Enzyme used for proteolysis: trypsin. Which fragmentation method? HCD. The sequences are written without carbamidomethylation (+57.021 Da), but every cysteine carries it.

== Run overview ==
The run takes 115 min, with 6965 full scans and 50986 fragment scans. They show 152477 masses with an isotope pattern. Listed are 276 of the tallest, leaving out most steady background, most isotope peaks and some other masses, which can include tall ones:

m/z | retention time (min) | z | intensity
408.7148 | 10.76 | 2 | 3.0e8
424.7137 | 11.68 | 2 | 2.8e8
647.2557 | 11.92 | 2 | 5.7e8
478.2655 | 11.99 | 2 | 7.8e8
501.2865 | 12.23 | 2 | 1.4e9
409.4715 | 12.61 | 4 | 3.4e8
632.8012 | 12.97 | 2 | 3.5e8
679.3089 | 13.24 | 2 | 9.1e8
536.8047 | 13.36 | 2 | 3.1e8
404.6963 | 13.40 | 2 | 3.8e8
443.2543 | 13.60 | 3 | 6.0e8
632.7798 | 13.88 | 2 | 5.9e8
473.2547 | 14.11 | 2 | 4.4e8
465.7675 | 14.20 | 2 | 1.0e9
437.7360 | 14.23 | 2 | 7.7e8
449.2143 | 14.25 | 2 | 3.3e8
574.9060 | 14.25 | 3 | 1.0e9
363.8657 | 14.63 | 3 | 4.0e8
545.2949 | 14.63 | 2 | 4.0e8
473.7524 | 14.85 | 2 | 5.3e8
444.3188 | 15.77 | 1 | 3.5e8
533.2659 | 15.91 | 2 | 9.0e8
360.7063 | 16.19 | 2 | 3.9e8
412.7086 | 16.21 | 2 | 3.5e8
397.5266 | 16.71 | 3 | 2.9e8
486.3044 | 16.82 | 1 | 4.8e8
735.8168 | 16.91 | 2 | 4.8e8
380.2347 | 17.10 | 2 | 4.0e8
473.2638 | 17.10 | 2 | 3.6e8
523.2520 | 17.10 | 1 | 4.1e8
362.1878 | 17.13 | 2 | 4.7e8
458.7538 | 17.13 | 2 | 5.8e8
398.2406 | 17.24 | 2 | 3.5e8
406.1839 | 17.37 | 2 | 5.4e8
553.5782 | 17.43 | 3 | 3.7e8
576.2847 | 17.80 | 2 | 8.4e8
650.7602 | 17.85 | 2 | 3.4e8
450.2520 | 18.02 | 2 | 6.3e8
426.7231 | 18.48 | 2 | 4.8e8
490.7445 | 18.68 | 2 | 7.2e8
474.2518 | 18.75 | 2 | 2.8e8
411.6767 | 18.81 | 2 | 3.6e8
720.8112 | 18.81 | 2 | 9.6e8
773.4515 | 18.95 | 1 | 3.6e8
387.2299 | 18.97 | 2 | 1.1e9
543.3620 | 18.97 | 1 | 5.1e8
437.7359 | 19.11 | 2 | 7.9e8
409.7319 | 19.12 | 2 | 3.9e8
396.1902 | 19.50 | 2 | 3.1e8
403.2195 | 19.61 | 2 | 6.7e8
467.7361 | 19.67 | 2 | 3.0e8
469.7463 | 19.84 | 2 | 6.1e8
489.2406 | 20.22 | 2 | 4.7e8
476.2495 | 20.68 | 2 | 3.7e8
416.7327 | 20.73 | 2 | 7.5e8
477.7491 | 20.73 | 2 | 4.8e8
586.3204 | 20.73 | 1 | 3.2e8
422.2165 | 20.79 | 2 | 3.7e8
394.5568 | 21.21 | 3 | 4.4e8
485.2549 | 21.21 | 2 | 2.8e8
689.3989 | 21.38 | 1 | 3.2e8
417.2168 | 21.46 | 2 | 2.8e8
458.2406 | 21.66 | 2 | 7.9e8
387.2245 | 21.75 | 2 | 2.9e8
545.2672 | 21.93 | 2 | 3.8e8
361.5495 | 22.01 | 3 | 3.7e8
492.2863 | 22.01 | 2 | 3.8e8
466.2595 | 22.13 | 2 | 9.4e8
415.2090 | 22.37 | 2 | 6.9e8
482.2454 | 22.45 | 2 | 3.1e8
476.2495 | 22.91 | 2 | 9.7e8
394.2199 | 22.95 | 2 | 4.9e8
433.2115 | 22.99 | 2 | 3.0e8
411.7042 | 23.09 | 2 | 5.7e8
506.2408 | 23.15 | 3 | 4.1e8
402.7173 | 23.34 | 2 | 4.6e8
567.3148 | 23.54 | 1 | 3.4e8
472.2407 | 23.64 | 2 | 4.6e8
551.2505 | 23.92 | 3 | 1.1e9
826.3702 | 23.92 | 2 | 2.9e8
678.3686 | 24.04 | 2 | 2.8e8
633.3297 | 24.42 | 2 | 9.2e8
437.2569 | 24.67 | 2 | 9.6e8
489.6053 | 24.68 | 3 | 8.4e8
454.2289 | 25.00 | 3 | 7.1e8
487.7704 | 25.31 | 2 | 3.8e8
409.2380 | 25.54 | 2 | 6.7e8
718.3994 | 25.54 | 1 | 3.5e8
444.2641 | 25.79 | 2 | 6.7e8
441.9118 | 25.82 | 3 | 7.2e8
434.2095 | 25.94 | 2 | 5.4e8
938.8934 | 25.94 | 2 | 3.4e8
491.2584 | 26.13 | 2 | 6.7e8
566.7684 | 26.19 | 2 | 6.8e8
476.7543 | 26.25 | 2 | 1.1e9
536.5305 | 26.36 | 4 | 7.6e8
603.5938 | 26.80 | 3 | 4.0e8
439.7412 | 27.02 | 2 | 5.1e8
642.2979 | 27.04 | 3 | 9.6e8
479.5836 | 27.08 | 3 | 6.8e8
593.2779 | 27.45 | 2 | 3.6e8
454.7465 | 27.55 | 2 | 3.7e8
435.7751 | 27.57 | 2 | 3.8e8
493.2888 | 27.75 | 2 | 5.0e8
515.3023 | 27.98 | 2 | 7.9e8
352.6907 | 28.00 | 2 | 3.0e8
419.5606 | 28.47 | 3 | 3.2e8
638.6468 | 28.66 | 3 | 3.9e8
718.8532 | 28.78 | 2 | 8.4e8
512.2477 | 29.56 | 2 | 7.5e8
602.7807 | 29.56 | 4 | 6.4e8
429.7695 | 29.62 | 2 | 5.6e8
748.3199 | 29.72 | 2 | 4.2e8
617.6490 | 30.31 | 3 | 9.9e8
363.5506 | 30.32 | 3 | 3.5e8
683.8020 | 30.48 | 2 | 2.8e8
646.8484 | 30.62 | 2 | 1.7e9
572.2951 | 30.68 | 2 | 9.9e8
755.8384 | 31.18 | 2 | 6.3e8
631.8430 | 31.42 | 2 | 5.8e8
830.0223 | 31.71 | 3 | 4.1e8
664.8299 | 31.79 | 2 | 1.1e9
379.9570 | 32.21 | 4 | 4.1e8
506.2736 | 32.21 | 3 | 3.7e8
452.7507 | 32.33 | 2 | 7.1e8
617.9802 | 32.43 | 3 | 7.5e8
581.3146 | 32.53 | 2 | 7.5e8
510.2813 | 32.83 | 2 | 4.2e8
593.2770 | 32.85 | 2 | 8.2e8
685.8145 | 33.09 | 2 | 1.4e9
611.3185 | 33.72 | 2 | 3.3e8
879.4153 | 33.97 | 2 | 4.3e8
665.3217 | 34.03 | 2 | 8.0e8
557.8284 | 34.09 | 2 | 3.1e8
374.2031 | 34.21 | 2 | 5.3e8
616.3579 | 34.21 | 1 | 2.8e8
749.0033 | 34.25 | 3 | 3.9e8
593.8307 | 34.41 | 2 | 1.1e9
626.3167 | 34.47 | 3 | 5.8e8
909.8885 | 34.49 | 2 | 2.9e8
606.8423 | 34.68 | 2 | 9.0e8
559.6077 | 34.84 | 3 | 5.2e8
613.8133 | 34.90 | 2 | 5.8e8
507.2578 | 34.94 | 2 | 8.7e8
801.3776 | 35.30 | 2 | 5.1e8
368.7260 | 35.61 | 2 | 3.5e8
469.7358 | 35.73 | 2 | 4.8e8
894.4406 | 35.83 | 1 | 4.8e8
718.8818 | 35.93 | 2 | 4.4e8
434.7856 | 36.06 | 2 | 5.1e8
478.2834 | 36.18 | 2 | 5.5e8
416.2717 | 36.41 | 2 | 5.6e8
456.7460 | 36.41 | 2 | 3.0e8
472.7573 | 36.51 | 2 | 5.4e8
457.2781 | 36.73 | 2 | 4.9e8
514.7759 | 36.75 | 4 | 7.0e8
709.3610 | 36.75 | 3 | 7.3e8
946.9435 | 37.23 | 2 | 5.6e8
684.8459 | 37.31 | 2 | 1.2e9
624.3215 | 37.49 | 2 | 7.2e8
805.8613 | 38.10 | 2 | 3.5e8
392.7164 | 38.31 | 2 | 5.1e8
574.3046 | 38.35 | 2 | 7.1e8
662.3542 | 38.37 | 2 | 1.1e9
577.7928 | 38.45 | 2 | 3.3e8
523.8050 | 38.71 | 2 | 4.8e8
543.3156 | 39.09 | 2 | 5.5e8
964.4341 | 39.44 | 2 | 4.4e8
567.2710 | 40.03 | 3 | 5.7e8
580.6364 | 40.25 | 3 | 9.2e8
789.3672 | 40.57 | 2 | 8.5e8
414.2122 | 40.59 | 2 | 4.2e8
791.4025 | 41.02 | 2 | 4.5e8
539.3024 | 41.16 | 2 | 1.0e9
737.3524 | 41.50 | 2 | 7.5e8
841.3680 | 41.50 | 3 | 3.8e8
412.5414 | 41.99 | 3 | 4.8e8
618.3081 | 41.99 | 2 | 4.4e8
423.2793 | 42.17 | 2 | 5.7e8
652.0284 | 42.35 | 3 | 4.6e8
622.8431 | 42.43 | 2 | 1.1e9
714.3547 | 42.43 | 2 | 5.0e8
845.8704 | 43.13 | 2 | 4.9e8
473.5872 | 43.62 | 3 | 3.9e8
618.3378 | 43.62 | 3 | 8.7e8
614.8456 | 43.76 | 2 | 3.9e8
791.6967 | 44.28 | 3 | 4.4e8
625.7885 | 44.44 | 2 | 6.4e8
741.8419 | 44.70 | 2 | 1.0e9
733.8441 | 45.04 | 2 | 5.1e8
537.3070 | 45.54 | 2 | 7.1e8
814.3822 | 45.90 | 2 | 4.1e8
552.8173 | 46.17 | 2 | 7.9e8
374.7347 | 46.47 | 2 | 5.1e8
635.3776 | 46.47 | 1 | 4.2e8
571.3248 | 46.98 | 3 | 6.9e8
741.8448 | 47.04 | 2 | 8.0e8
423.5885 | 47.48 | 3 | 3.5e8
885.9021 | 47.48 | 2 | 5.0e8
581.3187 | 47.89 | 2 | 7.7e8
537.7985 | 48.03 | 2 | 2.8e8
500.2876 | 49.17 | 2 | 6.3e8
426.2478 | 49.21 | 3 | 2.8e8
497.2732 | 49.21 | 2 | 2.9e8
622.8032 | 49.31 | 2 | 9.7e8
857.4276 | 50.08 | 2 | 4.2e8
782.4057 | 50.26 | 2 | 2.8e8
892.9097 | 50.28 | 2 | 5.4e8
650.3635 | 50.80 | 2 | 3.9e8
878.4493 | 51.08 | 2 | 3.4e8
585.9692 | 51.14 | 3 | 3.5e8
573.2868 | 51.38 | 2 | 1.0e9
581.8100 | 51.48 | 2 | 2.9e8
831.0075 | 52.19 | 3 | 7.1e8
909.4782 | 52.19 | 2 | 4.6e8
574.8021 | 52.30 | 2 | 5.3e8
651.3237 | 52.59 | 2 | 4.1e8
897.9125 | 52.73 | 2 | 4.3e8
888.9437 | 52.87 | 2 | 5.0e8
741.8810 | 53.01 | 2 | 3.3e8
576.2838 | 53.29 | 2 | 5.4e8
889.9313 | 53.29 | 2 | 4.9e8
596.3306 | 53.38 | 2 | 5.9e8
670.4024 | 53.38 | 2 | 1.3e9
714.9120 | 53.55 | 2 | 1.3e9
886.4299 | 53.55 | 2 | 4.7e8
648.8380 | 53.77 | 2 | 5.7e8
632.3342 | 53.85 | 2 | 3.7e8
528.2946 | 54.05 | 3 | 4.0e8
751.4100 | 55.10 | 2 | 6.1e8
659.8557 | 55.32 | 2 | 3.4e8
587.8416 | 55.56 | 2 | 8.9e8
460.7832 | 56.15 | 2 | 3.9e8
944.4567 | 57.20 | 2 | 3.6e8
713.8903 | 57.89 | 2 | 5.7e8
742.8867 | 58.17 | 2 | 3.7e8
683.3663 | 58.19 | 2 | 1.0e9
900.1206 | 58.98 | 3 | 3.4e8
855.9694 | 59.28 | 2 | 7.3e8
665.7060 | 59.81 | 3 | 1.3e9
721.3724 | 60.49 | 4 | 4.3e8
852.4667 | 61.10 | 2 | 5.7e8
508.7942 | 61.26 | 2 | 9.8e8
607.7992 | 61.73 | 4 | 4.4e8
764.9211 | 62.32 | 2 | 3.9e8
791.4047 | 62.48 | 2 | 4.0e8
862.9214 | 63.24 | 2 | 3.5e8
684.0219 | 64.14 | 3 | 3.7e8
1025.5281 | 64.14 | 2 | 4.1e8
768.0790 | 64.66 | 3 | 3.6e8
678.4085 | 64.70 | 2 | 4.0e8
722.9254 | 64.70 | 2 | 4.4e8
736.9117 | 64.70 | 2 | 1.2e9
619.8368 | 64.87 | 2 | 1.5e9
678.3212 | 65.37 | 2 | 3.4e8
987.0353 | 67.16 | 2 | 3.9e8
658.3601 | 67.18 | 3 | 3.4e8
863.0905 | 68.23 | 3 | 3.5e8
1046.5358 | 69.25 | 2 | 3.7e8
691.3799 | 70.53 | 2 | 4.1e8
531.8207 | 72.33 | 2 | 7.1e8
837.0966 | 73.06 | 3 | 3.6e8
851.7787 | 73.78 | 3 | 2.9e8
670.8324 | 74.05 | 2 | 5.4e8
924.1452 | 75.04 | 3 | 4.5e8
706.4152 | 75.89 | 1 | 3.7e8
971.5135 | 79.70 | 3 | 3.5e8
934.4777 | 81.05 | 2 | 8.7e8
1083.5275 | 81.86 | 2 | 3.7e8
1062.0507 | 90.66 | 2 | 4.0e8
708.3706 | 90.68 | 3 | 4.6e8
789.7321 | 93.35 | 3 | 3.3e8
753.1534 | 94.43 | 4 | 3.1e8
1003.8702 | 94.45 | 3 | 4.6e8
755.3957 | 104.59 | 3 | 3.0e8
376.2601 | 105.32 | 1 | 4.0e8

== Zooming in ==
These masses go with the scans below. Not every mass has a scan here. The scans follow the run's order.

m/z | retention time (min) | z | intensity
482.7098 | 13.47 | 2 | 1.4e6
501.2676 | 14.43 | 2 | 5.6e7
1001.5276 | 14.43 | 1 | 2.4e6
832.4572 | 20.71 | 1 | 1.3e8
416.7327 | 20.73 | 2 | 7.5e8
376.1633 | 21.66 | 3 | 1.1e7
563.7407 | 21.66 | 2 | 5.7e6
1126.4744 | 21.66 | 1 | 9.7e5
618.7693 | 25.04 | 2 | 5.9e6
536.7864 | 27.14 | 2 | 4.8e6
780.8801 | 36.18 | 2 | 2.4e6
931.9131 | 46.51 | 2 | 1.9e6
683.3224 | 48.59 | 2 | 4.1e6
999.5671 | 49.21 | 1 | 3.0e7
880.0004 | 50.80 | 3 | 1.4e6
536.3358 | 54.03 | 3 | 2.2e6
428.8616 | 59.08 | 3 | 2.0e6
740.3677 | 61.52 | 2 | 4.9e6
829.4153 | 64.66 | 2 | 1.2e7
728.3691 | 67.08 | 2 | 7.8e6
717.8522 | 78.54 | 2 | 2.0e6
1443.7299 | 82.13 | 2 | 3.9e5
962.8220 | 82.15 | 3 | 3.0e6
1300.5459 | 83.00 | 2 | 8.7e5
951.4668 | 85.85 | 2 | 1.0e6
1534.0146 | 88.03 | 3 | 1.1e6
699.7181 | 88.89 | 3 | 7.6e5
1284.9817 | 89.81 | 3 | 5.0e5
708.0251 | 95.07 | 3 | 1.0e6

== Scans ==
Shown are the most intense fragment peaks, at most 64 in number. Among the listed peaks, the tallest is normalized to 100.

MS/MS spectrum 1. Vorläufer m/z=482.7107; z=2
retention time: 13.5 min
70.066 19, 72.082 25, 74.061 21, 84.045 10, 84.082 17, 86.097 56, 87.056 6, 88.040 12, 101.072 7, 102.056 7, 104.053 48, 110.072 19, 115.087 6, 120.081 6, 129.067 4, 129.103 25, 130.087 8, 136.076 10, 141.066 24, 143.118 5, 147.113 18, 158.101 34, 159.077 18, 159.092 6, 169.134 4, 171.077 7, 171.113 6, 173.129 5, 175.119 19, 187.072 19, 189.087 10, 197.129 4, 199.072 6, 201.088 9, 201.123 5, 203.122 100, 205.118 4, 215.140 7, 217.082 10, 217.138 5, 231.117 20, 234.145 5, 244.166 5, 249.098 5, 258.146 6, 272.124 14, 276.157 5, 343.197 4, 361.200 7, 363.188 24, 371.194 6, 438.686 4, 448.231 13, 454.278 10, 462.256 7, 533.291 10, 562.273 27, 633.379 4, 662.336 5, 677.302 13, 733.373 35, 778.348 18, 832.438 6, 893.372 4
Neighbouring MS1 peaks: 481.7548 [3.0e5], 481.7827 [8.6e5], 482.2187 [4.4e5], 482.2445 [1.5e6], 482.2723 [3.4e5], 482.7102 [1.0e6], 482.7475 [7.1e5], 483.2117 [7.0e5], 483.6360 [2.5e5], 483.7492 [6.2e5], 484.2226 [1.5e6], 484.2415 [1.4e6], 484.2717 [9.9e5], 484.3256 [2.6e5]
Proposed sequence: ADTDNSWR
How sure: near certain, 99%
Other contenders: -
Fragment assignments:
ion	m/z
y4	562.273
imm(T)	74.061
b2	187.072
y1	175.119
y6	778.348
a2	159.077
y5	677.302
y3	448.231
imm(D)	88.040
y2	361.200
imm(W)	159.092
imm(N)	87.056
y7	893.372

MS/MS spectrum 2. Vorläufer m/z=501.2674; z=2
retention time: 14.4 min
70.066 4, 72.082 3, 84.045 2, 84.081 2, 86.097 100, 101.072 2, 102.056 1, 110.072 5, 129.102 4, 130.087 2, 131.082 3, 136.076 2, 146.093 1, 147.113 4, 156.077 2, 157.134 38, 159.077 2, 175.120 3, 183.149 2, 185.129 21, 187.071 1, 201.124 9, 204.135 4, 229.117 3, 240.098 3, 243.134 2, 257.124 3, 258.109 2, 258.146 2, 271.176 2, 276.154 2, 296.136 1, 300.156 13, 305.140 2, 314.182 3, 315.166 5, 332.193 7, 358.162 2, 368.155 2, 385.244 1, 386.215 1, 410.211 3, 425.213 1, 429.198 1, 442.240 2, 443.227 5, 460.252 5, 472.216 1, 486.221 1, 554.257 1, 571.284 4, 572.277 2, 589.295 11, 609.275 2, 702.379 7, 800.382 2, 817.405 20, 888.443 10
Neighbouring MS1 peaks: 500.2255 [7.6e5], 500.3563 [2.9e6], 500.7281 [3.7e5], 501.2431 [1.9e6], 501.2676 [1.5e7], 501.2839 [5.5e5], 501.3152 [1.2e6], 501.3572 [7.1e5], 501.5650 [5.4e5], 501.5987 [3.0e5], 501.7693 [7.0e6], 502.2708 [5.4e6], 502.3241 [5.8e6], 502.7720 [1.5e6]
Proposed sequence: LADIEQQGK
How sure: near certain, 99%
Other contenders: -
Fragment assignments:
ion	m/z
imm(L/I)	86.097
a2	157.134
b2	185.129
y7	817.405
b3	300.156
y5	589.295
y8	888.443
internal DI-CO	201.124
y6	702.379
y3	332.193
y4	460.252
y3-NH3	315.166
y4-NH3	443.227
y1	147.113
y2	204.135
y5-H2O	571.284
y1-H2O	129.102
internal EQ-H2O	240.098
y3-H2O	314.182
internal DI	229.117
internal QQ	257.124
imm(K-NH3)	84.081
y4-H2O	442.240
internal EQ	258.109
imm(Q)	101.072
internal DIE	358.162
internal AD-CO	159.077
y1-NH3	130.087
imm(E-H2O)	84.045
internal IE	243.134
y7-NH3	800.382
imm(E)	102.056
internal DIEQ	486.221
internal AD	187.071
internal ADIE	429.198

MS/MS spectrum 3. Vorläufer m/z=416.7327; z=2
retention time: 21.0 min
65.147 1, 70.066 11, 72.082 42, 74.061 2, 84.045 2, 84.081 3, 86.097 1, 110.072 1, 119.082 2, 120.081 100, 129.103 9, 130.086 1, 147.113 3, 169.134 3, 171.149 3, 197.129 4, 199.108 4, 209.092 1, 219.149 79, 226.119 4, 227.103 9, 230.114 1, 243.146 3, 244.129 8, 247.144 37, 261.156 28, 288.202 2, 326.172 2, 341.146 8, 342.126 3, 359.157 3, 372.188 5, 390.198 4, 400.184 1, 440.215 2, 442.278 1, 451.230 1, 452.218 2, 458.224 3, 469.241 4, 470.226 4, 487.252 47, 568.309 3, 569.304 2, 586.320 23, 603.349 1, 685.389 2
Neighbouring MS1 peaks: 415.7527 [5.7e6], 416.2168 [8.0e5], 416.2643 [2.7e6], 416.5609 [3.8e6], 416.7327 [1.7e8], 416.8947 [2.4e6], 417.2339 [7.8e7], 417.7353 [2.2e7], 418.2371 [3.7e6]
Proposed sequence: FVVPENK
How sure: near certain, 99%
Other contenders: -
Fragment assignments:
ion	m/z
imm(F)	120.081
a2	219.149
y4	487.252
imm(V)	72.082
b2	247.144
y2	261.156
y5	586.320
imm(P)	70.066
y1-H2O	129.103
internal PE	227.103
y4^2	244.129
internal PEN	341.146
y3-H2O	372.188
y3	390.198
y4-NH3	470.226
y4-H2O	469.241
internal VP	197.129
internal PE-CO	199.108
y2-H2O	243.146
internal VP-CO	169.134
y1	147.113
imm(K-NH3)	84.081
y5-H2O	568.309
y6	685.389
internal VPEN	440.215
imm(E-H2O)	84.045
internal VPE	326.172
internal PE-H2O	209.092
y1-NH3	130.086

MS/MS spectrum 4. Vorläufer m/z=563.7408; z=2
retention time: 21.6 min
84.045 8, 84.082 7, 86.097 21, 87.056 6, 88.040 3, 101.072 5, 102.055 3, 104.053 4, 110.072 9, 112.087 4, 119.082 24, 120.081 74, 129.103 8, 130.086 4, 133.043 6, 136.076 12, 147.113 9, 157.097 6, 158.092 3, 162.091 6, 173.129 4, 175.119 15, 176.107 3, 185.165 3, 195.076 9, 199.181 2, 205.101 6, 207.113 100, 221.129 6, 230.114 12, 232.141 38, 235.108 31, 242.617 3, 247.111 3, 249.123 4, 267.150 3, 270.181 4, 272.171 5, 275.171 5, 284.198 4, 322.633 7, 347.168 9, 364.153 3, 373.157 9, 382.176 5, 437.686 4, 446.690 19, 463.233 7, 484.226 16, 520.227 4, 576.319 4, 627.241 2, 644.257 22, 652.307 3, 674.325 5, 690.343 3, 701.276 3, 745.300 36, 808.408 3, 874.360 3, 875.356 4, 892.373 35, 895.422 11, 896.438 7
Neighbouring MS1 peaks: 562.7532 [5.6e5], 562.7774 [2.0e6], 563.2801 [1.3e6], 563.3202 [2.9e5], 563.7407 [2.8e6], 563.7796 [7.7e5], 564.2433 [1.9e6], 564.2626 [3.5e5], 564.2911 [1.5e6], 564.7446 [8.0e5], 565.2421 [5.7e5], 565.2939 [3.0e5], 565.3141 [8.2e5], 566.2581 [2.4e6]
Proposed sequence: SFFTCHDGR
How sure: near certain, 99%
Other contenders: -
Fragment assignments:
ion	m/z
a2	207.113
imm(F)	120.081
y2	232.141
y6	745.300
y7	892.373
b2	235.108
y5	644.257
y7^2	446.690
y4	484.226
y1	175.119
imm(H)	110.072
y3	347.168
y6^2	373.157
y5^2	322.633
internal FT-CO	221.129
imm(C(cam))	133.043
b3	382.176
y7-H2O^2	437.686
imm(R-NH3)	112.087
internal FT	249.123
y8^2	520.227
imm(D)	88.040
y4^2	242.617
y1-NH3	158.092
y7-H2O	874.360
y6-H2O^2	364.153
Probable co-eluting peptide: TQSTMIGMGAK (2+), giving y1 147.113, b2 230.114, y3 275.171, y5 463.233, y6 576.319, y8 808.408

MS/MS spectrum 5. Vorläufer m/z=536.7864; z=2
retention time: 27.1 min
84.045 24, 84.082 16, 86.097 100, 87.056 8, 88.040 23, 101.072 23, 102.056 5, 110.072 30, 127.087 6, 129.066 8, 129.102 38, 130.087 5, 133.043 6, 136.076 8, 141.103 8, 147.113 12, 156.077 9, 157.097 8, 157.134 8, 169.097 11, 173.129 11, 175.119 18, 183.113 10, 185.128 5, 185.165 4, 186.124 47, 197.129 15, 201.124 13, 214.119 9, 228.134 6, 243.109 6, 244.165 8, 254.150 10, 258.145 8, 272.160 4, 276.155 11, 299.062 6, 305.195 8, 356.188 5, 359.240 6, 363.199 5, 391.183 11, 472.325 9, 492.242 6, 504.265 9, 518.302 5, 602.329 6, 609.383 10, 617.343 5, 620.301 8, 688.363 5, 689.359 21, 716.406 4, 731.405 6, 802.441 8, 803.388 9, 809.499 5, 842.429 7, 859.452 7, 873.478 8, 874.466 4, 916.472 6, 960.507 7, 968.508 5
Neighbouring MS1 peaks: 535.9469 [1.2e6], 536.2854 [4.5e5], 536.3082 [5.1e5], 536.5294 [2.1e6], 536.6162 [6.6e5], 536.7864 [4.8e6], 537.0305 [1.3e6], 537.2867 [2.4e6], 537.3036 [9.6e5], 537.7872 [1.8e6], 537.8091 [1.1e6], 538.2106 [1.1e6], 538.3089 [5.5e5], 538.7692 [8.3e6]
Proposed sequence: NVQNIIDEK
How sure: near certain, 99%
Other contenders: -
Fragment assignments:
ion	m/z
imm(L/I)	86.097
a2	186.124
y1-H2O	129.102
imm(E-H2O)	84.045
imm(Q)	101.072
imm(D)	88.040
imm(K-NH3)	84.082
y1	147.113
y2	276.155
y3	391.183
y4	504.265
b2	214.119
y2-H2O	258.145
a1	87.056
y7-NH3	842.429
y7	859.452
imm(E)	102.056
y1-NH3	130.087
Probable co-eluting peptide: QIQEHEQNTPETVHLIAR (4+), giving y1 175.119, y3 359.240, y4 472.325, y5 609.383, y7 809.499

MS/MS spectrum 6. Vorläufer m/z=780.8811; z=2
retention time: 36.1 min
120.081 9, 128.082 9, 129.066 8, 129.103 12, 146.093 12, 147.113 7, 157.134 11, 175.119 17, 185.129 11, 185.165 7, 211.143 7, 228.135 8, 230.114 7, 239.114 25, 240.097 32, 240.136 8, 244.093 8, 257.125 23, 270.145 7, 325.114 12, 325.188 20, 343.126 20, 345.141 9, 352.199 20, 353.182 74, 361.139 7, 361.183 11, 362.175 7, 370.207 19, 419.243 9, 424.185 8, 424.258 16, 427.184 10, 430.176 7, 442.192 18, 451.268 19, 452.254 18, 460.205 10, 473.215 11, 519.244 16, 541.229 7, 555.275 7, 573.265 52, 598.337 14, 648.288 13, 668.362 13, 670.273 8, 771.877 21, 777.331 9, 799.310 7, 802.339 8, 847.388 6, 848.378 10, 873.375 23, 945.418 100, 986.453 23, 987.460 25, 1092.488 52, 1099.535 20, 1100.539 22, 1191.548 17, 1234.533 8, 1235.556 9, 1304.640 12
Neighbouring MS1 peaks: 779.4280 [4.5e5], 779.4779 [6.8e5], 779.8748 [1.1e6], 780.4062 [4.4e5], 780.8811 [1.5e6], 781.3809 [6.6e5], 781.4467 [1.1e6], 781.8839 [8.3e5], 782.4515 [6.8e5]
Proposed sequence: QQLVFPAEENEEK
How sure: near certain, 99%
Other contenders: -
Fragment assignments:
ion	m/z
y8	945.418
b3-NH3	353.182
y9	1092.488
b2-NH3	240.097
b2-H2O	239.114
b2	257.125
precursor-H2O^2	771.877
b3-H2O	352.199
b4-H2O	451.268
b3	370.207
b4-NH3	452.254
y10	1191.548
y4	519.244
b5-H2O	598.337
y5	648.288
y11	1304.640
y1-H2O	129.103
y8^2	473.215
y7	848.378
internal PAEE	427.184
imm(F)	120.081
y6	777.331
internal EN	244.093
internal PAEENE	670.273
internal PAEEN	541.229
y1	147.113

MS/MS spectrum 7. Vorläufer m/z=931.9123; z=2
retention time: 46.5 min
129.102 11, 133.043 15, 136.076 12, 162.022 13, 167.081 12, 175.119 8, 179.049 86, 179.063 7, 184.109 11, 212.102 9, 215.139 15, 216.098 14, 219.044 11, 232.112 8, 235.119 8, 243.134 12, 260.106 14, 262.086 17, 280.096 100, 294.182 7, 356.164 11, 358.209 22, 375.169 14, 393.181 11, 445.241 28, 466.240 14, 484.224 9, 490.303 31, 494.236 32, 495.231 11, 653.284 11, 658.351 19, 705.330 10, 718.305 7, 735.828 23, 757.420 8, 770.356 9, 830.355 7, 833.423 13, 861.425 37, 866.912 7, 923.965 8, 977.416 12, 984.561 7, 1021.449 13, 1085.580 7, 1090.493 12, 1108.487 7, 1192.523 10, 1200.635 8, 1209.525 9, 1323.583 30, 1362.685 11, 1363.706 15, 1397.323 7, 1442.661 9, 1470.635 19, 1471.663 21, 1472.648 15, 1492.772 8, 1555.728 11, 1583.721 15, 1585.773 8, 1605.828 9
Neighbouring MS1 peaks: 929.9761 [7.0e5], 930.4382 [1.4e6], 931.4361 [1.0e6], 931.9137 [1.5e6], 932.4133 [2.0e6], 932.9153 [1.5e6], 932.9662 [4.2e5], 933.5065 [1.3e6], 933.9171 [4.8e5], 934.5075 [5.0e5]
Proposed sequence: ADGIHPNGVCSTNFLTC
How sure: near certain, 99%
Other contenders: -
Fragment assignments:
ion	m/z
y2	280.096
y1	179.049
b9	861.425
b5	494.236
b13	1323.583
b14^2	735.828
b14	1470.635
y2-H2O	262.086
internal LT	215.139
b15	1583.721
imm(C(cam))	133.043
a5	466.240
internal VC	260.106
y3-H2O	375.169
a3	216.098
a9	833.423
b10	1021.449
b11-H2O	1090.493
a15	1555.728
y3	393.181
b13-H2O^2	653.284
internal PN-CO	184.109
b12-NH3	1192.523
b7	705.330
b12	1209.525
internal PN	212.102
internal VC-CO	232.112
internal HP	235.119
b11	1108.487
y15-NH3^2	830.355

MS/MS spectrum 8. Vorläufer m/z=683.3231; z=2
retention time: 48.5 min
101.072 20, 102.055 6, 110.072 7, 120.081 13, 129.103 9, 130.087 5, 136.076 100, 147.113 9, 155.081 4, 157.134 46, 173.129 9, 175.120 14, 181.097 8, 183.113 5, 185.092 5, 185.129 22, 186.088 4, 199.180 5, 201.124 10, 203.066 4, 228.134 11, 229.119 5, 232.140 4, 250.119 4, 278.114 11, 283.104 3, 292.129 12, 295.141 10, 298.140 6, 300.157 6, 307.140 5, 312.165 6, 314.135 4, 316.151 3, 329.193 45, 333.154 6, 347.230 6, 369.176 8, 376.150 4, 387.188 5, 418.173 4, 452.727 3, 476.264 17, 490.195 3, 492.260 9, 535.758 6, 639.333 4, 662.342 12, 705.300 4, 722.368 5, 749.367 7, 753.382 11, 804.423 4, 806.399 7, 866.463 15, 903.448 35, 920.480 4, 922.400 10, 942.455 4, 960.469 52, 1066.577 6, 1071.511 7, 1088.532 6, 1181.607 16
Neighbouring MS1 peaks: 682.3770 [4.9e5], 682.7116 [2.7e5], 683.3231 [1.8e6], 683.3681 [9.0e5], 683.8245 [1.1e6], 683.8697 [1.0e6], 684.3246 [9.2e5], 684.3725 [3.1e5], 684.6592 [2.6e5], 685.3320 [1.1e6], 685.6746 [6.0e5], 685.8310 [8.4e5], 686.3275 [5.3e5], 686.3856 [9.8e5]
Proposed sequence: GGYQGPGSWFPGR
How sure: near certain, 99%
Other contenders: -
Fragment assignments:
ion	m/z
imm(Y)	136.076
y9	960.469
y3	329.193
y8	903.448
imm(Q)	101.072
y4	476.264
y1	175.120
imm(F)	120.081
internal YQ	292.129
y5	662.342
b3	278.114
y10-NH3	1071.511
y7	806.399
y6	749.367
y10-H2O^2	535.758
y10	1088.532
y3-NH3	312.165
y9-H2O	942.455
internal GP	155.081
a3	250.119
internal QG	186.088
y2	232.140

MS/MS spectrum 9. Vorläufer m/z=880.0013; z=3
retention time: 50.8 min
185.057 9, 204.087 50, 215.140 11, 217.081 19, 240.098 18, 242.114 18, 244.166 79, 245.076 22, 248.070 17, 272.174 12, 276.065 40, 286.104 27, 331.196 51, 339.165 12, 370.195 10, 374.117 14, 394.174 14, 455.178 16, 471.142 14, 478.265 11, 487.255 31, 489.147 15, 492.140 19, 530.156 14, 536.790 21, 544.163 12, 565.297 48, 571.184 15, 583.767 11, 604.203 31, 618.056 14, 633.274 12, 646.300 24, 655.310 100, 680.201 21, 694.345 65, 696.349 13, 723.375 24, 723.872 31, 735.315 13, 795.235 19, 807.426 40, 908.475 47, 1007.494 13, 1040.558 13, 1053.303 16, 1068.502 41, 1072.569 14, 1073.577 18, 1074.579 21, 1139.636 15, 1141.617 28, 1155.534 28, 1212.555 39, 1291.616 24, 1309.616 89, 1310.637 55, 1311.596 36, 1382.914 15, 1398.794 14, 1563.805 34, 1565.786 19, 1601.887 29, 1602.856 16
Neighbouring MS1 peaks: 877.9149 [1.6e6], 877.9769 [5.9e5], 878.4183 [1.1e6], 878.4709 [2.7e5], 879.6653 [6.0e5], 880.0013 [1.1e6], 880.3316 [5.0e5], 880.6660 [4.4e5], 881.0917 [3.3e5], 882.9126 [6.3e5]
Proposed sequence: DCTDGMDEEDCPGSCTIESFSPK via the M+1 peak
How sure: near certain, 99%
Other contenders: -
Fragment assignments:
ion	m/z
y12^2	655.310
y12	1309.616
y2	244.166
y6	694.345
y3	331.196
y5	565.297
y8	908.475
y9	1068.502
b2	276.065
y7	807.426
y11	1212.555
y10	1155.534
y12-H2O^2	646.300
internal DE	245.076
b6	680.201
internal TD	217.081
b7	795.235
b4	492.140
internal PGS	242.114
a2	248.070
b9	1053.303
internal DEED	489.147
internal DEE	374.117
y13^2	735.315
y6-NH3^2	339.165
y4	478.265
internal TI	215.140

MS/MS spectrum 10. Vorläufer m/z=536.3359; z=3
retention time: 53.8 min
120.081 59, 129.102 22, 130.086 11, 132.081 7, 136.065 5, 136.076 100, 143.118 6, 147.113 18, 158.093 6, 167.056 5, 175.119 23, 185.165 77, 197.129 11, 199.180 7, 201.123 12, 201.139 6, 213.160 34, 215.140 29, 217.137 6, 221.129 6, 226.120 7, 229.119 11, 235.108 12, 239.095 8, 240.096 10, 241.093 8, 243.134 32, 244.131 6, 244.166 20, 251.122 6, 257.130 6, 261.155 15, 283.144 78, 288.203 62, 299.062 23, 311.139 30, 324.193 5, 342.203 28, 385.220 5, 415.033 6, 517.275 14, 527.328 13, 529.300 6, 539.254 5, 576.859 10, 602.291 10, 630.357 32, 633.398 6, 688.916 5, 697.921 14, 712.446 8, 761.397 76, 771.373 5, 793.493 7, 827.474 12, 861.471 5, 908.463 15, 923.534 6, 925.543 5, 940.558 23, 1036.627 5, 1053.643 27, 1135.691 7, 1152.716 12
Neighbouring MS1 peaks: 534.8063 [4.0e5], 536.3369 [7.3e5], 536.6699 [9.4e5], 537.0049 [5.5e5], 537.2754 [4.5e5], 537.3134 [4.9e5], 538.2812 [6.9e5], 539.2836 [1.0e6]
Proposed sequence: LVELVILDRPVVNK
How sure: near certain, 99%
Other contenders: -
Fragment assignments:
ion	m/z
a2	185.165
b2	213.160
b3	342.203
y9	1053.643
y8	940.558
y1-H2O	129.102
y1	147.113
y2	261.155
y12^2	697.921
y9^2	527.328
y7	827.474
y10	1152.716
y1-NH3	130.086
y10^2	576.859
y6	712.446
y10-NH3	1135.691
y8-NH3	923.534
y2-NH3	244.131
y11^2	633.398
y12-H2O^2	688.916
internal LDR	385.220
b3-H2O	324.193

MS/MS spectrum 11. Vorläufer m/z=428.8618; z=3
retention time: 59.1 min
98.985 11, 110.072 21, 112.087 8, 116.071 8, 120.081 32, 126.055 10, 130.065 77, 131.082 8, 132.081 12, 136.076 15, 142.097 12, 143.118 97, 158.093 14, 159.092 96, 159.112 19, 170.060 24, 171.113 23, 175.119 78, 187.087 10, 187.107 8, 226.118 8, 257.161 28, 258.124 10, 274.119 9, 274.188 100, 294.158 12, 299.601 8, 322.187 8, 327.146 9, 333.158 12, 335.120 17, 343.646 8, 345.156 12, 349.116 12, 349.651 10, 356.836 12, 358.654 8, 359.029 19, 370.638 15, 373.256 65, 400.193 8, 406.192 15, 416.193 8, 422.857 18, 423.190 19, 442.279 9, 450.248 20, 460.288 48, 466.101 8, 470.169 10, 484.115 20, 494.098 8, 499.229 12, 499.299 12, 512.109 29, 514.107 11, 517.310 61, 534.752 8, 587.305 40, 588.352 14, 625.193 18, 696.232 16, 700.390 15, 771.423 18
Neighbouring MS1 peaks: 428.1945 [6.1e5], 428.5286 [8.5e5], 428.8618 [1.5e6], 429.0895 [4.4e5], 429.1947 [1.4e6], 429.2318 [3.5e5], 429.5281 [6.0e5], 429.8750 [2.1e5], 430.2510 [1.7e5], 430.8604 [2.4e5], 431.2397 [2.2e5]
Proposed sequence: YSDCAWEVVR
How sure: toss-up, 40%
Other contenders: -
Fragment assignments:
ion	m/z
y2	274.188
imm(W)	159.092
y1	175.119
y3	373.256
y2-NH3	257.161
precursor-NH3^3	423.190
precursor-H2O^3	422.857
imm(Y)	136.076
y1-NH3	158.093
imm(R-NH3)	112.087

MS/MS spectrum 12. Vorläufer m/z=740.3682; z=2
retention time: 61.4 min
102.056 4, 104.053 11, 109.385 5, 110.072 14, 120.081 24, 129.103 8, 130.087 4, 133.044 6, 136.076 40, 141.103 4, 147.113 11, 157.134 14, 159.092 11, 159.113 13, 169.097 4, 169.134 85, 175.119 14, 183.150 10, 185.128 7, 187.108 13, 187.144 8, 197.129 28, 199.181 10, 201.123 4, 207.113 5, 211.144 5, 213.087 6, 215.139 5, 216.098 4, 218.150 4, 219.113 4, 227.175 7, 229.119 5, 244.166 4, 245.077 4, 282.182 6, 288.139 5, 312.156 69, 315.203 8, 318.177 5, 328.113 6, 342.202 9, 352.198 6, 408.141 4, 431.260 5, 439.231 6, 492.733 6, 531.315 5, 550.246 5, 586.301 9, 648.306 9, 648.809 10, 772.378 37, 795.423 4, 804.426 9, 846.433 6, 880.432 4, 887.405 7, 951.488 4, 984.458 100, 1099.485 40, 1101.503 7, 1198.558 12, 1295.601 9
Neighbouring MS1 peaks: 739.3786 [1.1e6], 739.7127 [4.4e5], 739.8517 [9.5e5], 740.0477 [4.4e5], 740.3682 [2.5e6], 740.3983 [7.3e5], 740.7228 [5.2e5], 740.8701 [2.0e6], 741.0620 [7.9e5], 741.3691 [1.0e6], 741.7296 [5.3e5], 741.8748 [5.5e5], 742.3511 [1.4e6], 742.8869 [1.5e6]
Proposed sequence: LAPVDPDWFYTR
How sure: near certain, 99%
Other contenders: -
Fragment assignments:
ion	m/z
y7	984.458
internal PV-CO	169.134
internal PVD	312.156
imm(Y)	136.076
y8	1099.485
y5	772.378
internal PV	197.129
imm(F)	120.081
y1	175.119
a2	157.134
y9	1198.558
imm(W)	159.092
y10^2+i	648.809
y10^2	648.306
y10	1295.601
y4	586.301
y6	887.405
b2	185.128
y7^2	492.733
internal DP	213.087
y3	439.231
b3	282.182
internal DPD	328.113
y8^2	550.246
internal AP-CO	141.103
internal AP	169.097

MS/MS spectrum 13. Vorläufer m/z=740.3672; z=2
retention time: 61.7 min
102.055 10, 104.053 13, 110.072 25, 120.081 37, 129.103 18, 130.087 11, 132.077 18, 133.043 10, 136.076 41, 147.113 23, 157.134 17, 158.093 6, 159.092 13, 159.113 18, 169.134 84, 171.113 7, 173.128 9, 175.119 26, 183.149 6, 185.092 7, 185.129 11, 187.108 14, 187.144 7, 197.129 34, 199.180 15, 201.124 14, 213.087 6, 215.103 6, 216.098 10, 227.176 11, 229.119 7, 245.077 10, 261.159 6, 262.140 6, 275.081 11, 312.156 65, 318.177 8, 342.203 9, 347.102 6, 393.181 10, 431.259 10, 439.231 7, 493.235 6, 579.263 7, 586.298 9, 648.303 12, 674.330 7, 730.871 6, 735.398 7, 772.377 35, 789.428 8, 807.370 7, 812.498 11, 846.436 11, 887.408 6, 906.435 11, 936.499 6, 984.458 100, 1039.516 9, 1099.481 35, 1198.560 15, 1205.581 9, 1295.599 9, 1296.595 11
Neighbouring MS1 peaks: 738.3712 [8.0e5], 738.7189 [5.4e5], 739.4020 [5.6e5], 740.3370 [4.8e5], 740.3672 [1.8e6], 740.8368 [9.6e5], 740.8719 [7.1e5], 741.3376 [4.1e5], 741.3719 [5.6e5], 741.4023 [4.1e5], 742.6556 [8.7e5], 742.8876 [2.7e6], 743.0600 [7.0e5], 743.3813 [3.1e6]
Same precursor as scan 12 and at about the same time. Shared peaks include scan 12's y4, y5, y6, y7, y8, y9, y10 and y10^2.
Proposed sequence: LAPVDPDWFYTR
How sure: near certain, 99%
Other contenders: -
Fragment assignments:
ion	m/z
y7	984.458
internal PVD	312.156
imm(Y)	136.076
imm(F)	120.081
y8	1099.481
y5	772.377
y1	175.119
a2	157.134
y9	1198.560
imm(W)	159.092
y10^2	648.303
b2	185.129
y10+i	1296.595
y10	1295.599
y4	586.298
y3	439.231
y6	887.408
y1-NH3	158.093

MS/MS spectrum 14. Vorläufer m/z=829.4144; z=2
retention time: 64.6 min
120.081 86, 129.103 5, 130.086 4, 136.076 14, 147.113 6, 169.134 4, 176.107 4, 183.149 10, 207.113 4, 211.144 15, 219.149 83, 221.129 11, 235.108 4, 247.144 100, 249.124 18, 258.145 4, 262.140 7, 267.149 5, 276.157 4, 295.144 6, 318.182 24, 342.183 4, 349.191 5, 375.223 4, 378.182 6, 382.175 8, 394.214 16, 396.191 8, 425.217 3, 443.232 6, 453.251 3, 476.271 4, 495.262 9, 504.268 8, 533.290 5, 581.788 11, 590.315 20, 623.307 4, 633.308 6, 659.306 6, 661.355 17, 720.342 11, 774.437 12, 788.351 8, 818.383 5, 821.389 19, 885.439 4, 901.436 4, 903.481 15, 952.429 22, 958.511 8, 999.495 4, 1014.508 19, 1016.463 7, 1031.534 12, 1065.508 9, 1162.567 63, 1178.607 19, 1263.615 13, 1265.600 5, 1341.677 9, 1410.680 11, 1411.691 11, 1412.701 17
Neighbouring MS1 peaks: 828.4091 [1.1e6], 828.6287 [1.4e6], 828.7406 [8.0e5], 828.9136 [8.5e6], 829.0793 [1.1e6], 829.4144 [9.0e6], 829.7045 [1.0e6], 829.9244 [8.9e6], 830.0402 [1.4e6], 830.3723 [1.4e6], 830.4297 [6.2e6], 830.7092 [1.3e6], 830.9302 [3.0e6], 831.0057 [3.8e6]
Proposed sequence: VFFTPLMTSEELDK via the M+1 peak
How sure: near certain, 99%
Other contenders: -
Fragment assignments:
ion	m/z
b2	247.144
imm(F)	120.081
a2	219.149
y10	1162.567
y8	952.429
y7	821.389
internal FT	249.124
y12+2i	1412.701
b3	394.214
internal PL	211.144
y11	1263.615
y12+i	1411.691
y12	1410.680
y6	720.342
y10^2	581.788
internal FT-CO	221.129
internal PL-CO	183.149
y9	1065.508
b4	495.262
internal FFT	396.191
y4	504.268
y2	262.140
internal TPLM	443.232
internal FFT-H2O	378.182
y5	633.308
internal FF	295.144
internal PLMTSE	659.306
y1	147.113
y1-H2O	129.103
internal FF-CO	267.149
internal PLM	342.183
y11-H2O^2	623.307
y3	375.223
y1-NH3	130.086

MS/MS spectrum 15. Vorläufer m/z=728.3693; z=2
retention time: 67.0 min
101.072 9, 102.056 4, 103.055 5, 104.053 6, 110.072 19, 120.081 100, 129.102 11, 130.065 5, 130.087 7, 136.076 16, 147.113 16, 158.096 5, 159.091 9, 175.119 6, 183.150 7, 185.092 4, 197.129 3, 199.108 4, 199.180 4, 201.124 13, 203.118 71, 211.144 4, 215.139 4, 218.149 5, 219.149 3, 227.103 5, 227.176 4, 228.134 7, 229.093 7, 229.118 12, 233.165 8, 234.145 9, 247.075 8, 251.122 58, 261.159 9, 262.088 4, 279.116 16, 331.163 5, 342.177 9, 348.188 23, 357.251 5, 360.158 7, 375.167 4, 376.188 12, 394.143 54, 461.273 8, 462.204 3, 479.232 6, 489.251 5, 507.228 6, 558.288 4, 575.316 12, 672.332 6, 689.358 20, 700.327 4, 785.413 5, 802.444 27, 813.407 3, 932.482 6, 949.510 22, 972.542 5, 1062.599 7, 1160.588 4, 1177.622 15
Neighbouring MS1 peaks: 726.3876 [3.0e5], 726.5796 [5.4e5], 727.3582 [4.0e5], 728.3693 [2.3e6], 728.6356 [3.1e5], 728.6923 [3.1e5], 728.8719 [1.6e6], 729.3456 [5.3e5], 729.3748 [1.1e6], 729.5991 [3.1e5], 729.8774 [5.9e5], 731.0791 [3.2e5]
Proposed sequence: FMDLFLNNINSK
How sure: near certain, 99%
Other contenders: -
Fragment assignments:
ion	m/z
imm(F)	120.081
a2	251.122
b3	394.143
y7	802.444
y3	348.188
y8	949.510
y6	689.358
y1	147.113
b2	279.116
y10	1177.622
internal DL-CO	201.124
y5	575.316
internal DL	229.118
internal DLF	376.188
y1-H2O	129.102
internal LF	261.159
internal LNN	342.177
y2	234.145
y4	461.273
internal MD	247.075
internal LF-CO	233.165
internal LN	228.134
internal MDL	360.158
internal NN	229.093
y9	1062.599
y1-NH3	130.087
y6-NH3	672.332
y8-NH3	932.482
imm(M)	104.053
a4	479.232
b4	507.228
y3-NH3	331.163
y7-NH3	785.413
y10-NH3	1160.588
y5-NH3	558.288

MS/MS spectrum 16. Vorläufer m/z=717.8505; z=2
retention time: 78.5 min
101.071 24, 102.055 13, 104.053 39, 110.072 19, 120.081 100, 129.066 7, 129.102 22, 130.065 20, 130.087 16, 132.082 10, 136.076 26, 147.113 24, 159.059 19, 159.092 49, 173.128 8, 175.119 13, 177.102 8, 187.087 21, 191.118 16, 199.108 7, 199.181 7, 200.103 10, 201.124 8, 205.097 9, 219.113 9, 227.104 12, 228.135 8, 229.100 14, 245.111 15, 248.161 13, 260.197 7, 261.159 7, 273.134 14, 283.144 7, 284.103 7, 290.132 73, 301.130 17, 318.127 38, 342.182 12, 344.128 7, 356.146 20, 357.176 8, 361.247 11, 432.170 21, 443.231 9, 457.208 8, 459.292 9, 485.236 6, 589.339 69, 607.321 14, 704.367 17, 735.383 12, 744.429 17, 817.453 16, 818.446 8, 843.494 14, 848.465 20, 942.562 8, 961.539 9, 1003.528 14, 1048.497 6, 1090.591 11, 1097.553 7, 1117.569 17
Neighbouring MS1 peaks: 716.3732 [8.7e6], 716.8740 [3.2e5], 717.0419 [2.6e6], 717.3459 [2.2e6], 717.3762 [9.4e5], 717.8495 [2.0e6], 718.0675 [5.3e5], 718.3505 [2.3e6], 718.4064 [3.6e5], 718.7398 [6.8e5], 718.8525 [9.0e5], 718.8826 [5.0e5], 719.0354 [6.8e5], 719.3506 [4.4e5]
Proposed sequence: MWNWLDPMLTK
How sure: near certain, 99%
Other contenders: -
Fragment assignments:
ion	m/z
a2	290.132
y5	589.339
imm(W)	159.092
imm(M)	104.053
b2	318.127
y1	147.113
y1-H2O	129.102
b3	432.170
y6	704.367
y9	1117.569
y1-NH3	130.087
y7	817.453
y8	1003.528
y2	248.161
internal PML	342.182
y3	361.247
internal PMLT	443.231
internal DPM	344.128

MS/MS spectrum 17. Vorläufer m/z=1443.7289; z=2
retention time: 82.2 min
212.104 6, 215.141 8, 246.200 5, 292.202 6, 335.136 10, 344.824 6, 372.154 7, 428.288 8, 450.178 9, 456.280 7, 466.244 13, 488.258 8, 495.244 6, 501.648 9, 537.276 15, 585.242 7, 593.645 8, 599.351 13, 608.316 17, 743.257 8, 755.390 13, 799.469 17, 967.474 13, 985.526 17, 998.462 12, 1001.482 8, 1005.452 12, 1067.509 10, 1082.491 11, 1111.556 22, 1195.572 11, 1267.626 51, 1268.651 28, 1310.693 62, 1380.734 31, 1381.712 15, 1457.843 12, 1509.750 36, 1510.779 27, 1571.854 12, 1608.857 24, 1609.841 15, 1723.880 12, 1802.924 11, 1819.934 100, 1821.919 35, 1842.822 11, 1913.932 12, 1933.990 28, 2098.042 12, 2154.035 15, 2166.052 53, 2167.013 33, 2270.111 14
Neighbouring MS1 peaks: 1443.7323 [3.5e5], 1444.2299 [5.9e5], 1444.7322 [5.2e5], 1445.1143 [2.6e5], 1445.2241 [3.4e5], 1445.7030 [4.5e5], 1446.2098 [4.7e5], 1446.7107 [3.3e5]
Proposed sequence: TILGAYNGYNPNVEIGVLNEFAAGAYR
How sure: near certain, 99%
Other contenders: -
Fragment assignments:
ion	m/z
y17	1819.934
y12	1267.626
y14	1509.750
y13	1380.734
y18	1933.990
y15	1608.857
y10	1111.556
y6	608.316
y20	2154.035
y5	537.276
y7	755.390
y18^2	967.474
y4	466.244
y9	998.462
y17-NH3	1802.924
b10	1067.509
internal YNG	335.136
a5	428.288
b2	215.141
b5	456.280
internal NP	212.104

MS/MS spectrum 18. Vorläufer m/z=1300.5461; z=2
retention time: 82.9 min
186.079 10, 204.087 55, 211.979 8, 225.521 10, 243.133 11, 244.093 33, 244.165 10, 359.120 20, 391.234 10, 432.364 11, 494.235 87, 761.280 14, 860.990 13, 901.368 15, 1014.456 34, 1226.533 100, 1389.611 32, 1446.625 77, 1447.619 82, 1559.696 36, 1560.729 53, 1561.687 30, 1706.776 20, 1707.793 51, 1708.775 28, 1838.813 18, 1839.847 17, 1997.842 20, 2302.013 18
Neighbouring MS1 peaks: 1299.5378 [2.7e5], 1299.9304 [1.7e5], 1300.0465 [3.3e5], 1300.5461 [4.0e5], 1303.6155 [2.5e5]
Proposed sequence: NEDLECMFLGYPDLEYDGFDR via the M+2 peak
How sure: near certain, 99%
Other contenders: -
Fragment assignments:
ion	m/z
y10	1226.533
y4	494.235
y12+i	1447.619
y12	1446.625
y14+i	1707.793
y13	1559.696
y8	1014.456
b2	244.093
y11	1389.611
b3	359.120
y14	1706.776
y16	1997.842
y7	901.368
b6	761.280
internal LE	243.133

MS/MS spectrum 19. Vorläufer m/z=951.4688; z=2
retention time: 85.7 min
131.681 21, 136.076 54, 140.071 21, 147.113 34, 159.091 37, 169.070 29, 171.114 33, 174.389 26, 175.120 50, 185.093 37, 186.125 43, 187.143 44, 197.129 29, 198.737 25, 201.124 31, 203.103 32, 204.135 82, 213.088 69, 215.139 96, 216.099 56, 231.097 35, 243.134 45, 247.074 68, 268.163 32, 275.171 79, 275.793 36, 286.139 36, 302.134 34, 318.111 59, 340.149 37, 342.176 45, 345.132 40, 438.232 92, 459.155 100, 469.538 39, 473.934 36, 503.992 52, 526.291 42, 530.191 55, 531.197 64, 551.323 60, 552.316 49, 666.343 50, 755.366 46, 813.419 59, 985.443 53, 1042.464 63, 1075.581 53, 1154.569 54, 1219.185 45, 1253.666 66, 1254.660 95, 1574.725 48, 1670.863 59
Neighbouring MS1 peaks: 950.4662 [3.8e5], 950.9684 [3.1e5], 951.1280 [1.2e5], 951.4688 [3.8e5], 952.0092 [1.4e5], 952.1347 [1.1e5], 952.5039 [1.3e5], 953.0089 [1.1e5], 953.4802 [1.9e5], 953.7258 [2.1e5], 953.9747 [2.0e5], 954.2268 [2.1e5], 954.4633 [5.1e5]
Proposed sequence: not identified

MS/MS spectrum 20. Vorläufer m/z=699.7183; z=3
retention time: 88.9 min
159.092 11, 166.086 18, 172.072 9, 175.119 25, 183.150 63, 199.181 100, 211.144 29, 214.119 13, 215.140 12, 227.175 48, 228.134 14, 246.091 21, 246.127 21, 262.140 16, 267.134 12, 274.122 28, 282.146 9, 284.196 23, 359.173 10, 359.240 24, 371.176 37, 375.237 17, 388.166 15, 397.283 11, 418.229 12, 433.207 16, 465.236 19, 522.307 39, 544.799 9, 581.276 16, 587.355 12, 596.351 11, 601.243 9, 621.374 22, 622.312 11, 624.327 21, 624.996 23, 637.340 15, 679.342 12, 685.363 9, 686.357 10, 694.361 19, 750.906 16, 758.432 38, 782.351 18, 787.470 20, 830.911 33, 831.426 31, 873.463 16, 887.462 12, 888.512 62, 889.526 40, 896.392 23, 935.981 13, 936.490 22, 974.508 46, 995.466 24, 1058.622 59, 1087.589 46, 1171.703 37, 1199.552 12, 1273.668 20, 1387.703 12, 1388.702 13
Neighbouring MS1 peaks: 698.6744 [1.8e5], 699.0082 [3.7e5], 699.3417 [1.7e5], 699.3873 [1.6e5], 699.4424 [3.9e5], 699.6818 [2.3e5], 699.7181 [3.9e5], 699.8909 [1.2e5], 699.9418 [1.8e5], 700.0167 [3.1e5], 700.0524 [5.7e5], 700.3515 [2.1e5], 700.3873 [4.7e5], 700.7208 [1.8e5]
Proposed sequence: LLPLCLNWLTDHVFSIR
How sure: near certain, 99%
Other contenders: -
Fragment assignments:
ion	m/z
a2	199.181
b2	227.175
y9	1087.589
y8	974.508
y4	522.307
y6	758.432
internal PLC	371.176
y13^2	830.911
y1	175.119
y5	621.374
y15^2+i	936.490
y15^3	624.327
y10	1273.668
y11^2	694.361
y3	375.237
y7	873.463
y12^2	750.906
y10^2	637.340
internal CLN	388.166
y15^2	935.981
y11+i	1388.702
y14^2	887.462
y11	1387.703
imm(W)	159.092
y11-H2O^2	685.363

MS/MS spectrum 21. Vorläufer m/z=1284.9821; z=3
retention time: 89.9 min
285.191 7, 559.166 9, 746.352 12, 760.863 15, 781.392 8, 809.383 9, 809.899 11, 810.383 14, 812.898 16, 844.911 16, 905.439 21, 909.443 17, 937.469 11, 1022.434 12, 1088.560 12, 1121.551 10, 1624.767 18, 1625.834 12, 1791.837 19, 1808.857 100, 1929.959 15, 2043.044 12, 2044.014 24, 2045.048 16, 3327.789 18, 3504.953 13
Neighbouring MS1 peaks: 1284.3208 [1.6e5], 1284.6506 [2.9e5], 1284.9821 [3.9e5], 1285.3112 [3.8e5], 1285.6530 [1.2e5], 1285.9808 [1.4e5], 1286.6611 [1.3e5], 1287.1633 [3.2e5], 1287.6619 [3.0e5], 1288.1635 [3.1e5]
Proposed sequence: AGAYLMSDMAHISGLVAAGLIPSPFEYSDVVTTTTHK via the M+2 peak
How sure: toss-up, 60%
Other contenders: -
Fragment assignments:
ion	m/z
y16	1808.857
y16-NH3	1791.837
y14^2	812.898
b17^2	844.911
b20	1929.959
b21	2043.044
y10	1088.560

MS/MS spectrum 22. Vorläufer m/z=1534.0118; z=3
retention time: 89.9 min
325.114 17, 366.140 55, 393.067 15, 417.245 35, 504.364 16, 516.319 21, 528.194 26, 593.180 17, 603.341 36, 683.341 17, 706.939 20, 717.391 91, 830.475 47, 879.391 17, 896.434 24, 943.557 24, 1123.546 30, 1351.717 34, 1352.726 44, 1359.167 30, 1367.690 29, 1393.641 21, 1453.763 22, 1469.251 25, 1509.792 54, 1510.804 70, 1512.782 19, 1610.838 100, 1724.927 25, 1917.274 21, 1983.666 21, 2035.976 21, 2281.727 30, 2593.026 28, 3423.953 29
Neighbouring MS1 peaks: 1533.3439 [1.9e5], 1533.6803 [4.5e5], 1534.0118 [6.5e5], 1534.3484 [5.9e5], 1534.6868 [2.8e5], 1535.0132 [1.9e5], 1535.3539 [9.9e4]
Proposed sequence: unidentified

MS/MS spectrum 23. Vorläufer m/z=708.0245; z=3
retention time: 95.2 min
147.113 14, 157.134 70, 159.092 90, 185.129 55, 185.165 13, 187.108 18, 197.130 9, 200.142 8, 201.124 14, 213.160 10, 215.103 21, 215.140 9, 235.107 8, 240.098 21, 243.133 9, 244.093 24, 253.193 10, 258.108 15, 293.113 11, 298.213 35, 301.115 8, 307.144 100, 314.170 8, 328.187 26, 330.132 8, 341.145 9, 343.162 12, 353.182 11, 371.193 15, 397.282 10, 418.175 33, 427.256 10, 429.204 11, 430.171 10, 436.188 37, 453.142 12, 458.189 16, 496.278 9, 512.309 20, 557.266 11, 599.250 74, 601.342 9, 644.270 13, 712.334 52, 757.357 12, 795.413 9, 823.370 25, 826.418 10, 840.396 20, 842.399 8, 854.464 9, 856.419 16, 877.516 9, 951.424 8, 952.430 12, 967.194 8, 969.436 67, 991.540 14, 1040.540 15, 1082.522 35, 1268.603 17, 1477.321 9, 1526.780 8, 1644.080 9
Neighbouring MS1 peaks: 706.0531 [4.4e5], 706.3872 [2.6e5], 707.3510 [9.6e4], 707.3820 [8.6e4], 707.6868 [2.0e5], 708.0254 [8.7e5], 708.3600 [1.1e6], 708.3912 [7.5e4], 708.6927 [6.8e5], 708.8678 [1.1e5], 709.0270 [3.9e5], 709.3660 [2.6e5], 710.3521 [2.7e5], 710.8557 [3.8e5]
Proposed sequence: ALIVDVDQWIEQLYECK
How sure: near certain, 99%
Other contenders: -
Fragment assignments:
ion	m/z
y2	307.144
imm(W)	159.092
y4	599.250
a2	157.134
y7	969.436
b2	185.129
y5	712.334
y3	436.188
b3	298.213
y8	1082.522
y3-H2O	418.175
internal IVD	328.187
y6-NH3	823.370
internal DQ	244.093
internal VD	215.103
internal EQ-H2O	240.098
y6	840.396
b5	512.309
internal VD-CO	187.108
y9	1268.603
internal DVDQ	458.189
b9	1040.540
internal IEQ	371.193
internal EQ	258.108
y1	147.113
internal IV-CO	185.165
internal VDQ	343.162
internal YEC	453.142
internal IEQ-H2O	353.182
internal YE	293.113
internal DQW	430.171
internal IVDV	427.256
b4	397.282
internal IV	213.160
internal IE-CO	215.140
internal IE	243.133
b8	854.464
internal VDV	314.170
y7-H2O	951.424
internal DVD	330.132

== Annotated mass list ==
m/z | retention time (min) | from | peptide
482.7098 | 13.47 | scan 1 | ADTDNSWR
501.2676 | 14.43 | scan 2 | LADIEQQGK
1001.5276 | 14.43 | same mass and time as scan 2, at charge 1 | LADIEQQGK
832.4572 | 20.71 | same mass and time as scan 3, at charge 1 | FVVPENK
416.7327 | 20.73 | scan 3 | FVVPENK
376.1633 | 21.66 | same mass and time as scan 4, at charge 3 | SFFTCHDGR
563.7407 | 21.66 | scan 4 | SFFTCHDGR
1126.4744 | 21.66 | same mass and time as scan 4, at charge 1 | SFFTCHDGR
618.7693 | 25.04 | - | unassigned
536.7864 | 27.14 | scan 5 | NVQNIIDEK
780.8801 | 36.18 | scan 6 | QQLVFPAEENEEK
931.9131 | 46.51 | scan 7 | ADGIHPNGVCSTNFLTC
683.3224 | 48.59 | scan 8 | GGYQGPGSWFPGR
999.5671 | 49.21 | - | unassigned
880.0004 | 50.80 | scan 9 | DCTDGMDEEDCPGSCTIESFSPK via the M+1 peak
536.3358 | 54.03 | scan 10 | LVELVILDRPVVNK
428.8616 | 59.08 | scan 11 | YSDCAWEVVR (only a guess)
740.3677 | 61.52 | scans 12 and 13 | LAPVDPDWFYTR
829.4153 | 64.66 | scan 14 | VFFTPLMTSEELDK via the M+1 peak
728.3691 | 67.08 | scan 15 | FMDLFLNNINSK
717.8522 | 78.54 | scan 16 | MWNWLDPMLTK
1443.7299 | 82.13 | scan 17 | TILGAYNGYNPNVEIGVLNEFAAGAYR
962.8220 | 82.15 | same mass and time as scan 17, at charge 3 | TILGAYNGYNPNVEIGVLNEFAAGAYR
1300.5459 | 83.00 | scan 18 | NEDLECMFLGYPDLEYDGFDR via the M+2 peak
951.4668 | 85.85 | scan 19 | unassigned
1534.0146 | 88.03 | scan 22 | unassigned
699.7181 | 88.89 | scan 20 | LLPLCLNWLTDHVFSIR
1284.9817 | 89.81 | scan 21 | AGAYLMSDMAHISGLVAAGLIPSPFEYSDVVTTTTHK via the M+2 peak (uncertain)
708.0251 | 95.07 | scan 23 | ALIVDVDQWIEQLYECK